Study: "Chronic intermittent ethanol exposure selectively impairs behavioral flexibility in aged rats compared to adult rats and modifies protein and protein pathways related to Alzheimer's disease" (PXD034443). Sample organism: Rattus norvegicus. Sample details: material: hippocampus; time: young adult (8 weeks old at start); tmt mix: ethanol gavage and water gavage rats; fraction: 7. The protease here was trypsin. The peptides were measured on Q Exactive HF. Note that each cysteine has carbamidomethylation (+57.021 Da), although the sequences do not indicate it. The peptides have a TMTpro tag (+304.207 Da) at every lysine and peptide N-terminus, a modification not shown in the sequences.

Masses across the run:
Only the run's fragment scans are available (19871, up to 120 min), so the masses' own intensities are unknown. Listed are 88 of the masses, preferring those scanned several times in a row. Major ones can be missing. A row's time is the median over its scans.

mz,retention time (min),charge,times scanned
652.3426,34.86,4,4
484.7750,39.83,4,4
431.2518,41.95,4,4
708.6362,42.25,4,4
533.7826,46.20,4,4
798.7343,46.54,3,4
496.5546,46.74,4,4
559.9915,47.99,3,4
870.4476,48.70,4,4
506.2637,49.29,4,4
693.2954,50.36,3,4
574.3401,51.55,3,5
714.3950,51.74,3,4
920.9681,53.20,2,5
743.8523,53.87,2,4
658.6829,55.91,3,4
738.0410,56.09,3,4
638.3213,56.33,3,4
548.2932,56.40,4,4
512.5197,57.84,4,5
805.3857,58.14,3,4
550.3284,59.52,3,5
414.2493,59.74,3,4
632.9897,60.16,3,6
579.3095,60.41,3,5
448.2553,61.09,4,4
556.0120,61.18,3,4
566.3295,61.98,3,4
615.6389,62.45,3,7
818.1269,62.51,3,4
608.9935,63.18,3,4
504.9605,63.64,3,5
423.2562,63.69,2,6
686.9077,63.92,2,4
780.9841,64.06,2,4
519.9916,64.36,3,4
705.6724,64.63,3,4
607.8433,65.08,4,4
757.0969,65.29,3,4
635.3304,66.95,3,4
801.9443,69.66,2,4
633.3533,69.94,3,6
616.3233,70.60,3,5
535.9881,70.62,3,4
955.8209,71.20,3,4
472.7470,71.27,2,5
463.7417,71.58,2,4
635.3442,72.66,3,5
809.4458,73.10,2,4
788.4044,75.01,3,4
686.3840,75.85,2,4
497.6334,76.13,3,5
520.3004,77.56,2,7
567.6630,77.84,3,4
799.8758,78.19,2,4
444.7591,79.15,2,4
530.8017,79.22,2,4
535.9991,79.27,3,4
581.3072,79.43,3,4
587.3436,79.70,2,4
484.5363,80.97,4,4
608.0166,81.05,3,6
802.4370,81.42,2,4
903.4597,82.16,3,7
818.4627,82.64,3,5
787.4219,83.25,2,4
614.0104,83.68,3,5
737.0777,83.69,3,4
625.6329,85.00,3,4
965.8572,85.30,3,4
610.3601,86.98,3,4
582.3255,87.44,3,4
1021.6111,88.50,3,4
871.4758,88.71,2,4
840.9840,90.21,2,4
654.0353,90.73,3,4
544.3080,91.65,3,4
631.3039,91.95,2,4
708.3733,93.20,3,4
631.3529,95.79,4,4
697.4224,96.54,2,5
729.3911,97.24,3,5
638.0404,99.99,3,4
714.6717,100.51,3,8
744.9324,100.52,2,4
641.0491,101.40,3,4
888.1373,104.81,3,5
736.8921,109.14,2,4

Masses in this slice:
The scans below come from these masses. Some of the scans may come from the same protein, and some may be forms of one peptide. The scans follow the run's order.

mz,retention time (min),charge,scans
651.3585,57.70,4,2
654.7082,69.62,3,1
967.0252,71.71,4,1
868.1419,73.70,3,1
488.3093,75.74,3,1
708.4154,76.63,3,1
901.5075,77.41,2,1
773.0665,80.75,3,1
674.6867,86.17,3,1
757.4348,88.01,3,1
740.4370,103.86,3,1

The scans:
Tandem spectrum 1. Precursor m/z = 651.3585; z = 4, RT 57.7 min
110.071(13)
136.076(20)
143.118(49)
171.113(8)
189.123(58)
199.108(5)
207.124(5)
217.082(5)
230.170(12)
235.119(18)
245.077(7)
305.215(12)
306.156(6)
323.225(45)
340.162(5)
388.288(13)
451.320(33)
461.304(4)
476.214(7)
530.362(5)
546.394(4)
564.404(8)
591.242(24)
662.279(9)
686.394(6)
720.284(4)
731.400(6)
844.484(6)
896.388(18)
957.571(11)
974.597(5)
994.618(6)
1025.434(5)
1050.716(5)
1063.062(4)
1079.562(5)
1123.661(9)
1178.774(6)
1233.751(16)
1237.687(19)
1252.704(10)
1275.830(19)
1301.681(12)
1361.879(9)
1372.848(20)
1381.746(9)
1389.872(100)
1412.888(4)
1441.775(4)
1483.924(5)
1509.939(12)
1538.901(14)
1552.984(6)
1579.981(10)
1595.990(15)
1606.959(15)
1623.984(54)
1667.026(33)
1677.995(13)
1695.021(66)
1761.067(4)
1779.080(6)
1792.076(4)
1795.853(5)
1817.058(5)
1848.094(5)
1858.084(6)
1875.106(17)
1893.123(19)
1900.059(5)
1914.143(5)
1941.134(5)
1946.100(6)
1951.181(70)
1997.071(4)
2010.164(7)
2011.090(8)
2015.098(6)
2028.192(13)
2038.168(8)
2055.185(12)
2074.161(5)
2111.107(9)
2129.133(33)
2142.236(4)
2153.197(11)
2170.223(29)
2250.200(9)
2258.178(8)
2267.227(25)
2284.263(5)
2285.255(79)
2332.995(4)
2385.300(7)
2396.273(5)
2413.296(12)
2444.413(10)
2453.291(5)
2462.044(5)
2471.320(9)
What it could be:
1. NPQSILKPHAPTYNDEGL (confident, 99%)
Fragment matches: 189.123 is y2, 731.400 is b4, 844.484 is b5, 957.571 is b6, 1389.872 is b7, 1623.984 is b9, 1695.021 is b10, 1792.076 is b11, 1893.123 is b12, 2170.223 is b14, 2285.255 is b15, 2471.320 is b17, 171.113 is y2-H2O, 1372.848 is b7-NH3, 1606.959 is b9-NH3, 1677.995 is b10-NH3, 1875.106 is b12-H2O, 2038.168 is b13-H2O, 2153.197 is b14-NH3, 2267.227 is b15-H2O, 2396.273 is b16-H2O, 2453.291 is b17-H2O, 1361.879 is a7, 1595.990 is a9, 1667.026 is a10, 2142.236 is a14, 199.108 is internal-PT, 207.124 is internal-PH-CO, 217.082 is internal-DE-CO, 235.119 is internal-PH, 245.077 is internal-DE, 306.156 is internal-PHA, 476.214 is internal-PTYN, 530.362 is internal-KP, 546.394 is internal-LK, 591.242 is internal-PTYND, 720.284 is internal-PTYNDE, 110.071 is imm. H, 136.076 is imm. Y, 305.215 is whole tag

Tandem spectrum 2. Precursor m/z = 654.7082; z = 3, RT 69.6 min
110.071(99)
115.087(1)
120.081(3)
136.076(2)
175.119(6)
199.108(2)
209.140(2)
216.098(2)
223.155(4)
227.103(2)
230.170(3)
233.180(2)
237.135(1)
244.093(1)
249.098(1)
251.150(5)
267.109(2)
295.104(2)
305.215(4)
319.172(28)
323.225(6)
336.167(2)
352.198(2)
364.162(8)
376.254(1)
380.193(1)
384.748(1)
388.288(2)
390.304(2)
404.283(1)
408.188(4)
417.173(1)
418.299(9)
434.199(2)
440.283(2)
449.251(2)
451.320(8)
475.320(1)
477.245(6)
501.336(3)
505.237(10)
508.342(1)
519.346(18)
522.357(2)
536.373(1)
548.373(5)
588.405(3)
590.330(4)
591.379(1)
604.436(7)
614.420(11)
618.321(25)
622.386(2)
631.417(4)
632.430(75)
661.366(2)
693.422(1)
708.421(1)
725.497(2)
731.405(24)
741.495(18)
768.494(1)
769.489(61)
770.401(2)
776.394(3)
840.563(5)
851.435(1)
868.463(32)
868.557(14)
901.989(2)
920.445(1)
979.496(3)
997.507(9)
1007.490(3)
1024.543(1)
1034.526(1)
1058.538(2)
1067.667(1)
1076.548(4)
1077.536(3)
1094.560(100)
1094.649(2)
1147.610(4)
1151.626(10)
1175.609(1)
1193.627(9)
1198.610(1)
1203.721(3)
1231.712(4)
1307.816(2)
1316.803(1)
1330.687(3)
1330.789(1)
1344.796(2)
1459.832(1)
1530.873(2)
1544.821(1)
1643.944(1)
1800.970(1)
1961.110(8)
What it could be:
1. ITLHVPEHLIADGSR (confident, 99%)
Fragment matches: 175.119 is y1, 319.172 is y3, 434.199 is y4, 505.237 is y5, 618.321 is y6, 731.405 is y7, 868.463 is y8, 997.507 is y9, 1094.560 is y10, 1193.627 is y11, 1330.687 is y12, 1544.821 is y14, 418.299 is b1, 519.346 is b2, 632.430 is b3, 769.489 is b4, 868.557 is b5, 1094.649 is b7, 1231.712 is b8, 1344.796 is b9, 1643.944 is b12, 417.173 is y4-NH3, 851.435 is y8-NH3, 979.496 is y9-H2O, 1076.548 is y10-H2O, 1077.536 is y10-NH3, 1175.609 is y11-H2O, 501.336 is b2-H2O, 614.420 is b3-H2O, 390.304 is a1, 604.436 is a3, 741.495 is a4, 840.563 is a5, 1203.721 is a8, 1316.803 is a9, 199.108 is internal-PE-CO, 209.140 is internal-HV-CO, 223.155 is internal-LH-CO, 227.103 is internal-PE, 237.135 is internal-HV, 244.093 is internal-ADG, 249.098 is internal-EH-H2O, 251.150 is internal-LH, 267.109 is internal-EH, 352.198 is internal-TLH, 364.162 is internal-PEH, 380.193 is internal-EHL, 477.245 is internal-PEHL, 590.330 is internal-PEHLI, 661.366 is internal-PEHLIA, 110.071 is imm. H, 305.215 is whole tag

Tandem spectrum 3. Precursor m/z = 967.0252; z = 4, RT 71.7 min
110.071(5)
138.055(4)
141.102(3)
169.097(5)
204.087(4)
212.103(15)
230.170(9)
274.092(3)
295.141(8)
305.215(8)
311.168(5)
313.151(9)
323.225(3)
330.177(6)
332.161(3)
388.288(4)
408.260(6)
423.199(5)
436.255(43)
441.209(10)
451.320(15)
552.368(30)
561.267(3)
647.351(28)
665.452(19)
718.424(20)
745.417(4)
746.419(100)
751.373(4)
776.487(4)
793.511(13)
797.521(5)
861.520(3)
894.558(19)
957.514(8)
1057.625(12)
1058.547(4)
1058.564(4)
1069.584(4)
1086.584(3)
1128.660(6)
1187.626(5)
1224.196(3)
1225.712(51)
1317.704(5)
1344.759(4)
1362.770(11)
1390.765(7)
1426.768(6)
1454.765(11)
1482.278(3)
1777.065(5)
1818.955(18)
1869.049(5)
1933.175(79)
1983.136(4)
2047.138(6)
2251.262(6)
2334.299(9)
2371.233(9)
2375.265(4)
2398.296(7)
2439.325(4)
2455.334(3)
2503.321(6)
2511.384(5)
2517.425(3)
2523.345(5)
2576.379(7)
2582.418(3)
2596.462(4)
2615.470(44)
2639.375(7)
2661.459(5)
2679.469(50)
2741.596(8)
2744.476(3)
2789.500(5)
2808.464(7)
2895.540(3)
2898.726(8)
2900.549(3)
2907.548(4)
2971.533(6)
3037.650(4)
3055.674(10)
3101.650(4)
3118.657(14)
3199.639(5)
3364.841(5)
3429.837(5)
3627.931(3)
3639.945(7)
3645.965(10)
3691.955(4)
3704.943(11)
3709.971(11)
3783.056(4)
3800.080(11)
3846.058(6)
What it could be:
1. MPNVPNTQPAIM(+15.99)KPTEEHPAYTQITK (confident, 99%)
Fragment matches: 451.320 is y1, 552.368 is y2, 665.452 is y3, 793.511 is y4, 894.558 is y5, 1057.625 is y6, 1128.660 is y7, 1225.712 is y8, 1362.770 is y9, 1818.955 is y13, 2251.262 is y14, 2398.296 is y15, 2511.384 is y16, 2582.418 is y17, 2679.469 is y18, 3429.837 is y25, 436.255 is b1, 647.351 is b3, 746.419 is b4, 957.514 is b6, 1058.564 is b7, 2047.138 is b13, 2503.321 is b17, 2808.464 is b20, 2971.533 is b21, 776.487 is y4-NH3, 1344.759 is y9-H2O, 2334.299 is y15-CH4SO, 2615.470 is y18-CH4SO, 2661.459 is y18-H2O, 2789.500 is y19-H2O, 3055.674 is y22-CH4SO, 3101.650 is y22-H2O, 1983.136 is b13-CH4SO, 2439.325 is b17-CH4SO, 2576.379 is b18-CH4SO, 2744.476 is b20-CH4SO, 2907.548 is b21-CH4SO, 408.260 is a1, 718.424 is a4, 141.102 is internal-PA-CO, 169.097 is internal-PA, 212.103 is internal-PN, 295.141 is internal-PNT-H2O, 313.151 is internal-PNT, 332.161 is internal-PAY, 441.209 is internal-PNTQ, 561.267 is internal-PAYTQ, 861.520 is internal-PAIM(+15.99)K, 110.071 is imm. H, 305.215 is whole tag

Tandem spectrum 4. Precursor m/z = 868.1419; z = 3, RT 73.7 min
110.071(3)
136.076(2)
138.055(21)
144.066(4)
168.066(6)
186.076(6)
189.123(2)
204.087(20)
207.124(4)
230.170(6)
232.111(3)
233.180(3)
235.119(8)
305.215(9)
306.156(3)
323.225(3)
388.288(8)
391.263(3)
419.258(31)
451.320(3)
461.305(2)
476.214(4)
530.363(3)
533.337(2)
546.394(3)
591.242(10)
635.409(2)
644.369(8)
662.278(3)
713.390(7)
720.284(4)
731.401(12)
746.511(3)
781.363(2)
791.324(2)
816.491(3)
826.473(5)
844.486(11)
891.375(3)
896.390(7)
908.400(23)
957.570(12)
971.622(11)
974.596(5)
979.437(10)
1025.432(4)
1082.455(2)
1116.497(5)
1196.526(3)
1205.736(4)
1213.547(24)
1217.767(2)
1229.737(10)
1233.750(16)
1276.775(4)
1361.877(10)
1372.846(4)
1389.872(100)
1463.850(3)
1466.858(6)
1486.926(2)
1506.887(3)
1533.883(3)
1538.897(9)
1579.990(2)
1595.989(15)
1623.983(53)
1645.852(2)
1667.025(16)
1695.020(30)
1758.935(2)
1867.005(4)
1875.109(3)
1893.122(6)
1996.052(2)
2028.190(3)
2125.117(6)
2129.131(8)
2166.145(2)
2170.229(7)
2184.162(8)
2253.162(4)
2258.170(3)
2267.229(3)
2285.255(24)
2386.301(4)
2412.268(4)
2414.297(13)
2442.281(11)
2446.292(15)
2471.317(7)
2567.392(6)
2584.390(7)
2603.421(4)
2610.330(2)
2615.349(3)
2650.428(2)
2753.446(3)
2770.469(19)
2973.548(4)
The same neutral mass as scan 1, in a different charge state, but 16 min later. The peaks in common include scan 1's b7, b9, b10, b12, b14, b15, b17 and y2.
What it could be:
1. NPQSILKPHAPTYNDEGL (confident, 99%)
Fragment matches: 189.123 is y2, 908.400 is y8, 979.437 is y9, 1116.497 is y10, 1213.547 is y11, 1645.852 is y12, 1758.935 is y13, 2184.162 is y17, 419.258 is b1, 644.369 is b3, 731.401 is b4, 844.486 is b5, 957.570 is b6, 1389.872 is b7, 1486.926 is b8, 1623.983 is b9, 1695.020 is b10, 1893.122 is b12, 2170.229 is b14, 2285.255 is b15, 2414.297 is b16, 2471.317 is b17, 891.375 is y8-NH3, 1196.526 is y11-NH3, 2166.145 is y17-H2O, 713.390 is b4-H2O, 826.473 is b5-H2O, 1372.846 is b7-NH3, 1875.109 is b12-H2O, 2267.229 is b15-H2O, 391.263 is a1, 816.491 is a5, 1361.877 is a7, 1595.989 is a9, 1667.025 is a10, 2386.301 is a16, 207.124 is internal-PH-CO, 235.119 is internal-PH, 306.156 is internal-PHA, 476.214 is internal-PTYN, 530.363 is internal-KP, 546.394 is internal-LK, 591.242 is internal-PTYND, 720.284 is internal-PTYNDE, 746.511 is internal-SILK, 971.622 is internal-PQSILK, 110.071 is imm. H, 136.076 is imm. Y, 305.215 is whole tag

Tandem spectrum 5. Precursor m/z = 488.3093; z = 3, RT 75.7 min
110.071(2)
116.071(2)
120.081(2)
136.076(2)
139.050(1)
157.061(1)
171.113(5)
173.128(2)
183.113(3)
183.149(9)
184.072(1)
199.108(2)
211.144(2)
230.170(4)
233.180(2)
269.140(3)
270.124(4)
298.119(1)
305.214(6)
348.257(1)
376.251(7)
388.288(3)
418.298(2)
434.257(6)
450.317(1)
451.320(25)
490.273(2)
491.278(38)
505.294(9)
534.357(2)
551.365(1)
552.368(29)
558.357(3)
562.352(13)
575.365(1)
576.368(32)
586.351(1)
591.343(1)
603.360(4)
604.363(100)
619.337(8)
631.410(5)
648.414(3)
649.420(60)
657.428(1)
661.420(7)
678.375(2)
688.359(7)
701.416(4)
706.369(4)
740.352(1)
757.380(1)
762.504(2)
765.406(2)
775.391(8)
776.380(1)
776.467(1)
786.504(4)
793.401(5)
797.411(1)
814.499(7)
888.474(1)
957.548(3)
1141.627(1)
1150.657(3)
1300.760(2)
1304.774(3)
What it could be:
1. EGIPLPTK (confident, 99%)
Fragment matches: 451.320 is y1, 552.368 is y2, 649.420 is y3, 762.504 is y4, 434.257 is b1, 491.278 is b2, 604.363 is b3, 701.416 is b4, 814.499 is b5, 534.357 is y2-H2O, 631.410 is y3-H2O, 586.351 is b3-H2O, 576.368 is a3, 786.504 is a5, 171.113 is internal-GI, 183.149 is internal-IP-CO, 199.108 is internal-PT, 211.144 is internal-IP, 305.214 is whole tag

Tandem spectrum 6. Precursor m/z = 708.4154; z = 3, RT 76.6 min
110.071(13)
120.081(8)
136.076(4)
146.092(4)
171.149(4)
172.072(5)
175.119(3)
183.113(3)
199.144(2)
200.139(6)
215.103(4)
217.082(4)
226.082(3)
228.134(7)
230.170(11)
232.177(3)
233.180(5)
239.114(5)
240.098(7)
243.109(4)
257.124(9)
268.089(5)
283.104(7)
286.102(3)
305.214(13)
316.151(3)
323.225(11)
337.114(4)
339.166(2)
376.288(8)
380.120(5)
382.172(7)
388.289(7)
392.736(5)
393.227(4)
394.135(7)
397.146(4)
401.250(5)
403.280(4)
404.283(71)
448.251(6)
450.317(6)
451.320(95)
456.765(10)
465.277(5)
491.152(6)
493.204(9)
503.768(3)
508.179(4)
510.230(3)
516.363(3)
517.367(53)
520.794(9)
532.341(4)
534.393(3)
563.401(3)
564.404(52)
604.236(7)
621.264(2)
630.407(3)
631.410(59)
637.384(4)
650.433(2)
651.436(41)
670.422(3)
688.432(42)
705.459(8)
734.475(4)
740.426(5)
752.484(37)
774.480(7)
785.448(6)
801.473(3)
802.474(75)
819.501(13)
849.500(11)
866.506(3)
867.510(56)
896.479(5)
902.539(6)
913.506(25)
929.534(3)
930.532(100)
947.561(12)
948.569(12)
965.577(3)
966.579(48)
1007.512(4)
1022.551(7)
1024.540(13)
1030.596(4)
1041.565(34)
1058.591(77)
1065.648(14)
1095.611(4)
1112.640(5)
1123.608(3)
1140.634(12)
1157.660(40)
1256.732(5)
What it could be:
1. VLNGNQQVVDTSLK (confident, 99%)
Fragment matches: 451.320 is y1, 564.404 is y2, 651.436 is y3, 752.484 is y4, 867.510 is y5, 966.579 is y6, 1065.648 is y7, 404.283 is b1, 517.367 is b2, 631.410 is b3, 688.432 is b4, 802.474 is b5, 930.532 is b6, 1058.591 is b7, 1157.660 is b8, 1256.732 is b9, 734.475 is y4-H2O, 849.500 is y5-H2O, 948.569 is y6-H2O, 670.422 is b4-H2O, 785.448 is b5-NH3, 913.506 is b6-NH3, 1041.565 is b7-NH3, 1140.634 is b8-NH3, 376.288 is a1, 774.480 is a5, 902.539 is a6, 1030.596 is a7, 171.149 is internal-VV-CO, 172.072 is internal-NG, 199.144 is internal-VV, 200.139 is internal-LN-CO, 215.103 is internal-VD, 217.082 is internal-DT, 228.134 is internal-LN, 243.109 is internal-NQ, 257.124 is internal-QQ, 316.151 is internal-VDT, 305.214 is whole tag

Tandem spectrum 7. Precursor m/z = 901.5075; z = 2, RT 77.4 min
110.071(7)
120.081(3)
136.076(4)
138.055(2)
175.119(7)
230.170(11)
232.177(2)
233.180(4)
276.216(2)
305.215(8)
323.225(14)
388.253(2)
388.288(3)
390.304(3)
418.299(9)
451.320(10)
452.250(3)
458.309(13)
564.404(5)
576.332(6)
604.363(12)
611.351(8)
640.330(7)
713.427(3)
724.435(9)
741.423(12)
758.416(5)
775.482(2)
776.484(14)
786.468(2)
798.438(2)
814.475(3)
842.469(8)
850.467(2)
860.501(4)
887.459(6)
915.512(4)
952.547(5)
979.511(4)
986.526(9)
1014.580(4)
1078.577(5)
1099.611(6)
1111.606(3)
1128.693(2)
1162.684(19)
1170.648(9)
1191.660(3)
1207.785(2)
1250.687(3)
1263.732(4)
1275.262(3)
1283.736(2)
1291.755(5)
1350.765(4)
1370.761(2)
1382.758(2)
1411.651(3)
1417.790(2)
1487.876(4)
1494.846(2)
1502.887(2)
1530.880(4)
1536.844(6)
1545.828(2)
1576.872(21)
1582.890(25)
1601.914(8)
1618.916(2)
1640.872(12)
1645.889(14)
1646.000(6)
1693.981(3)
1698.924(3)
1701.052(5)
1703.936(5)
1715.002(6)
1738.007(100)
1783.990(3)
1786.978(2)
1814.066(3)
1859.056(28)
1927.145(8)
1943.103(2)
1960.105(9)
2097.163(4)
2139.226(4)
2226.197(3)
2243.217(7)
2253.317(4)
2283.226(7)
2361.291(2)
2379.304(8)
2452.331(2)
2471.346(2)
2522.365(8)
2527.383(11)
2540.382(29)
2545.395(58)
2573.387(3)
What it could be:
1. M(+15.99)STPIEVLCK (fairly confident, 90%)
Fragment matches: 451.320 is y1, 611.351 is y2, 724.435 is y3, 952.547 is y5, 1162.684 is y7, 1263.732 is y8, 1350.765 is y9, 452.250 is b1, 640.330 is b3, 850.467 is b5, 979.511 is b6, 1078.577 is b7, 1191.660 is b8, 576.332 is b3-CH4SO, 786.468 is b5-CH4SO, 915.512 is b6-CH4SO, 1014.580 is b7-CH4SO, 305.215 is whole tag

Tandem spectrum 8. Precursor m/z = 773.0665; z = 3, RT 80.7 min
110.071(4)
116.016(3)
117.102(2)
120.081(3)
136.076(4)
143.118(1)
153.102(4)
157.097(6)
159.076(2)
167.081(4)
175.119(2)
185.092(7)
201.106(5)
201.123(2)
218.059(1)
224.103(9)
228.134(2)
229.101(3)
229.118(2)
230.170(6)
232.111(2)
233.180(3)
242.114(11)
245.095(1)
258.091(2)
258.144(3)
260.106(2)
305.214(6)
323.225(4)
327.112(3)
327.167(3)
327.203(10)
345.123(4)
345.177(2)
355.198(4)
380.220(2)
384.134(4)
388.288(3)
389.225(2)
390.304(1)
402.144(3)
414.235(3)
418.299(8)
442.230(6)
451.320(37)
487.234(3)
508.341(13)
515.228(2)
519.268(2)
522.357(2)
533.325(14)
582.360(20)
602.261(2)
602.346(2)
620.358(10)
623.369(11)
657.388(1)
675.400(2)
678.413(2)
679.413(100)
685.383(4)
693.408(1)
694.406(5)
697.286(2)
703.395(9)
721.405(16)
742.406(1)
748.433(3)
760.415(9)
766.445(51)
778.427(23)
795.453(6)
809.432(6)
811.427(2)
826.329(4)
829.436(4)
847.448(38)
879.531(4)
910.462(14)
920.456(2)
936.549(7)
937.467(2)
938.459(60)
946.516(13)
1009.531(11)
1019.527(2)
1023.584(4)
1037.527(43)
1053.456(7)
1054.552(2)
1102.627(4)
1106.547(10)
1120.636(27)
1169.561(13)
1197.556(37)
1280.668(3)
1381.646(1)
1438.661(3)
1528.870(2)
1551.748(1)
What it could be:
1. LDSTGCVCPSGLSPMK (confident, 99%)
Fragment matches: 451.320 is y1, 582.360 is y2, 679.413 is y3, 766.445 is y4, 879.531 is y5, 936.549 is y6, 1023.584 is y7, 1120.636 is y8, 1280.668 is y9, 418.299 is b1, 533.325 is b2, 620.358 is b3, 721.405 is b4, 778.427 is b5, 938.459 is b6, 1037.527 is b7, 1197.556 is b8, 1381.646 is b10, 1438.661 is b11, 1551.748 is b12, 748.433 is y4-H2O, 1102.627 is y8-H2O, 602.346 is b3-H2O, 703.395 is b4-H2O, 760.415 is b5-H2O, 390.304 is a1, 693.408 is a4, 910.462 is a6, 1009.531 is a7, 1169.561 is a8, 157.097 is internal-PS-CO, 159.076 is internal-TG, 167.081 is internal-PS-H2O, 185.092 is internal-PS, 201.106 is internal-PM-CO, 201.123 is internal-LS, 218.059 is internal-GC, 224.103 is internal-PSG-H2O, 229.101 is internal-PM, 232.111 is internal-CV-CO, 242.114 is internal-PSG, 258.091 is internal-CP, 258.144 is internal-SGL, 260.106 is internal-CV, 327.112 is internal-CPS-H2O, 345.123 is internal-CPS, 345.177 is internal-SGLS, 355.198 is internal-PSGL, 402.144 is internal-CPSG, 442.230 is internal-PSGLS, 305.214 is whole tag

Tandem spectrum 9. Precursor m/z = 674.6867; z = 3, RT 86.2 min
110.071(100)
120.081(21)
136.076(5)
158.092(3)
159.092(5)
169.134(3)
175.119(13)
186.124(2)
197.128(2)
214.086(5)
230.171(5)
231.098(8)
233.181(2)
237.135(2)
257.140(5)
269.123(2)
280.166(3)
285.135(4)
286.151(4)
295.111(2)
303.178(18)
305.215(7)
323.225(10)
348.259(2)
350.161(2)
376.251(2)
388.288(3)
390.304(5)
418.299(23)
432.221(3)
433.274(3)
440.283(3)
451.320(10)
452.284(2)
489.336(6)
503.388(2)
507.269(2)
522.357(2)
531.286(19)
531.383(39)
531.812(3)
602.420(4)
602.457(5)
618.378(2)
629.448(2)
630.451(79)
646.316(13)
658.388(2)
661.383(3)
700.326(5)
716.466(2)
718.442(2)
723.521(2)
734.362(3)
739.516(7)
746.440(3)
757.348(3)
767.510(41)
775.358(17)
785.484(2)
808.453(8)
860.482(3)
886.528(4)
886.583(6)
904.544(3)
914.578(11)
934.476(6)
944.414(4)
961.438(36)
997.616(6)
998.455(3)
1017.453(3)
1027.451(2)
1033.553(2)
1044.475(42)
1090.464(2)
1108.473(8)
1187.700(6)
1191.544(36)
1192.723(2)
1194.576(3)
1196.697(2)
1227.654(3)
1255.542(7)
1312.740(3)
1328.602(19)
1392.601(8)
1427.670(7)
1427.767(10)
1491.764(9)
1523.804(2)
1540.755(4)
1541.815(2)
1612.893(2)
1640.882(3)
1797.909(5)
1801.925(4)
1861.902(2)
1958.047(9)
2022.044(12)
What it could be:
1. IIVHFM(+15.99)WEDVEQR (confident, 99%)
Fragment matches: 175.119 is y1, 303.178 is y2, 432.221 is y3, 531.286 is y4, 646.316 is y5, 775.358 is y6, 961.438 is y7, 1108.473 is y8, 1255.542 is y9, 1392.601 is y10, 418.299 is b1, 531.383 is b2, 630.451 is b3, 767.510 is b4, 914.578 is b5, 1491.764 is b9, 158.092 is y1-NH3, 286.151 is y2-NH3, 257.140 is y4-H2O(2+), 757.348 is y6-H2O, 944.414 is y7-NH3, 1044.475 is y8-CH4SO, 1090.464 is y8-H2O, 1191.544 is y9-CH4SO, 1328.602 is y10-CH4SO, 1427.670 is y11-CH4SO, 1540.755 is y12-CH4SO, 997.616 is b6-CH4SO, 1312.740 is b8-CH4SO, 1427.767 is b9-CH4SO, 390.304 is a1, 503.388 is a2, 602.457 is a3, 739.516 is a4, 886.583 is a5, 2022.044 is precursor, 237.135 is internal-VH, 285.135 is internal-HF, 295.111 is internal-FM(+15.99), 110.071 is imm. H, 120.081 is imm. F, 159.092 is imm. W, 305.215 is whole tag

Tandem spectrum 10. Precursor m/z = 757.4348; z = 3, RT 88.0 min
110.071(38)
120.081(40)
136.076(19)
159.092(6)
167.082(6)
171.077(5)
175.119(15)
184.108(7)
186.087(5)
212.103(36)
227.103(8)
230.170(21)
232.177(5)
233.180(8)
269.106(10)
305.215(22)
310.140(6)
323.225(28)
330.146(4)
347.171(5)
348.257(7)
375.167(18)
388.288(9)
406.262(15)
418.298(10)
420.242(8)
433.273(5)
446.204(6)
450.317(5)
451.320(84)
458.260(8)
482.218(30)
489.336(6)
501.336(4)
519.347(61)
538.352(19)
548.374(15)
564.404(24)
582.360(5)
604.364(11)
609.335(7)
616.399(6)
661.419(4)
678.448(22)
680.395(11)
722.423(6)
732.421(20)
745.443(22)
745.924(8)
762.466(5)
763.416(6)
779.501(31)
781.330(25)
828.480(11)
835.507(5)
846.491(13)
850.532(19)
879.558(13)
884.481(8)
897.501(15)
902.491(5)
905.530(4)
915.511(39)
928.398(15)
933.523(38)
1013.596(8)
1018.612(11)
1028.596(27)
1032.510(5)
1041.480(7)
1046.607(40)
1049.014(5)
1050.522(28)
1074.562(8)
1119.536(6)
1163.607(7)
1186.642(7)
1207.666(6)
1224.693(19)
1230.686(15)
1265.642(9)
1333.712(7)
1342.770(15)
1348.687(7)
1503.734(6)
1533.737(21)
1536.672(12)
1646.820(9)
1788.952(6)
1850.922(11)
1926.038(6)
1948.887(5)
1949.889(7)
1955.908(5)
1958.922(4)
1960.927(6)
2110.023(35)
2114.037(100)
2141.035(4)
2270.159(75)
What it could be:
1. TLPETSLPNYATNLK (confident, 99%)
Fragment matches: 451.320 is y1, 564.404 is y2, 678.448 is y3, 779.501 is y4, 850.532 is y5, 1013.596 is y6, 1224.693 is y8, 406.262 is b1, 519.347 is b2, 616.399 is b3, 745.443 is b4, 846.491 is b5, 933.523 is b6, 1046.607 is b7, 661.419 is y3-NH3, 762.466 is y4-NH3, 1207.666 is y8-NH3, 501.336 is b2-H2O, 828.480 is b5-H2O, 915.511 is b6-H2O, 1028.596 is b7-H2O, 905.530 is a6, 1018.612 is a7, 375.167 is internal-PNY, 446.204 is internal-PNYA, 136.076 is imm. Y, 305.215 is whole tag

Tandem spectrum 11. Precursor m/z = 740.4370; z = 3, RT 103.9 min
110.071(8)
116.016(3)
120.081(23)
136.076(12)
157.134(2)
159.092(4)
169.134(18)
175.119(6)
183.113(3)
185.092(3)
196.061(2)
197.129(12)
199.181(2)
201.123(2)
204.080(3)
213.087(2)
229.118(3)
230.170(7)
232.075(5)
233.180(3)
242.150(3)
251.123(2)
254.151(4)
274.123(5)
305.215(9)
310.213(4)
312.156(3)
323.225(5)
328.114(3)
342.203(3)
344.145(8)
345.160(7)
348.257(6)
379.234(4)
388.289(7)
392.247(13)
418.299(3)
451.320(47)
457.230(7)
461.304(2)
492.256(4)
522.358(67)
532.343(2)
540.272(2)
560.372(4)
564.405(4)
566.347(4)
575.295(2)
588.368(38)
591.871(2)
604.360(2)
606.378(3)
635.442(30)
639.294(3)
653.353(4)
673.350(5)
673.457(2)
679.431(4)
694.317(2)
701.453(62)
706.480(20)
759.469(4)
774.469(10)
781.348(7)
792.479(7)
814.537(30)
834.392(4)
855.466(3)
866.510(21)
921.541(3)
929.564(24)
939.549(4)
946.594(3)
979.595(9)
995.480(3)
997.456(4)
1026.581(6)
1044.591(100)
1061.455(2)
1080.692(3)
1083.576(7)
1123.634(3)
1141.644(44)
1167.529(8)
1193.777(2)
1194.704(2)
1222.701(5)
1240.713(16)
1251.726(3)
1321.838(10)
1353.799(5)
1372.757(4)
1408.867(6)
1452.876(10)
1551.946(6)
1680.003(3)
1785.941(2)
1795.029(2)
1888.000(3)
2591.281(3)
What it could be:
1. SPVLLDDPVLCAIAK (confident, 99%)
Fragment matches: 451.320 is y1, 522.358 is y2, 635.442 is y3, 706.480 is y4, 866.510 is y5, 979.595 is y6, 392.247 is b1, 588.368 is b3, 701.453 is b4, 814.537 is b5, 929.564 is b6, 1044.591 is b7, 1141.644 is b8, 1240.713 is b9, 1353.799 is b10, 1026.581 is b7-H2O, 1123.634 is b8-H2O, 1222.701 is b9-H2O, 461.304 is a2, 560.372 is a3, 673.457 is a4, 169.134 is internal-PV-CO, 185.092 is internal-DP-CO, 197.129 is internal-PV, 201.123 is internal-LD-CO, 204.080 is internal-CA-CO, 213.087 is internal-DP, 229.118 is internal-LD, 232.075 is internal-CA, 274.123 is internal-LC, 310.213 is internal-PVL, 312.156 is internal-DPV, 328.114 is internal-DDP, 342.203 is internal-LLD, 344.145 is internal-LDD, 345.160 is internal-LCA, 457.230 is internal-LLDD, 653.353 is internal-PVLLDD, 305.215 is whole tag
Probable co-eluting peptide: LTSVSFLGDTLSFEENR (3+), giving 175.119 is y1, 606.378 is b3, 694.317 is y5, 781.348 is y6, 792.479 is b5, 939.549 is b6, 995.480 is y8, 1167.529 is y10

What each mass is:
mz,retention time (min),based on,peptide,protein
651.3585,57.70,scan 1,NPQSILKPHAPTYNDEGL,Uqcc1
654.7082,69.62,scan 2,ITLHVPEHLIADGSR,Astn1
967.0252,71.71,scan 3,MPNVPNTQPAIM(+15.99)KPTEEHPAYTQITK,Scamp1
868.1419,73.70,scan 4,NPQSILKPHAPTYNDEGL,Uqcc1
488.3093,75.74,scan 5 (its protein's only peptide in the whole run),EGIPLPTK,Mrpl11 (rests on one peptide)
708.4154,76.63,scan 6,VLNGNQQVVDTSLK,Nufip2
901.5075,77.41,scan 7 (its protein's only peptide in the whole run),M(+15.99)STPIEVLCK,Csnk1d (rests on one peptide)
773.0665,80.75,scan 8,LDSTGCVCPSGLSPMK,Astn1
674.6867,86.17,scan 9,IIVHFM(+15.99)WEDVEQR,Uqcc1
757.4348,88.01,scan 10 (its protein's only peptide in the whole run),TLPETSLPNYATNLK,Hycc1 (rests on one peptide)
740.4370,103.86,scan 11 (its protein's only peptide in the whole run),SPVLLDDPVLCAIAK,Akr1c9 (rests on one peptide)

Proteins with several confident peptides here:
- Scans 1, 4 and 9: 2 peptides of RCG37273, isoform CRA_a (Uqcc1, M0RAB6). These scans cover residues 174-186 and 282-299 of its 299 residues.
- Scans 2 and 8: 2 peptides of RCG46046 (Astn1, A6ID38). These scans cover residues 412-426 and 631-646 of its 1302 residues.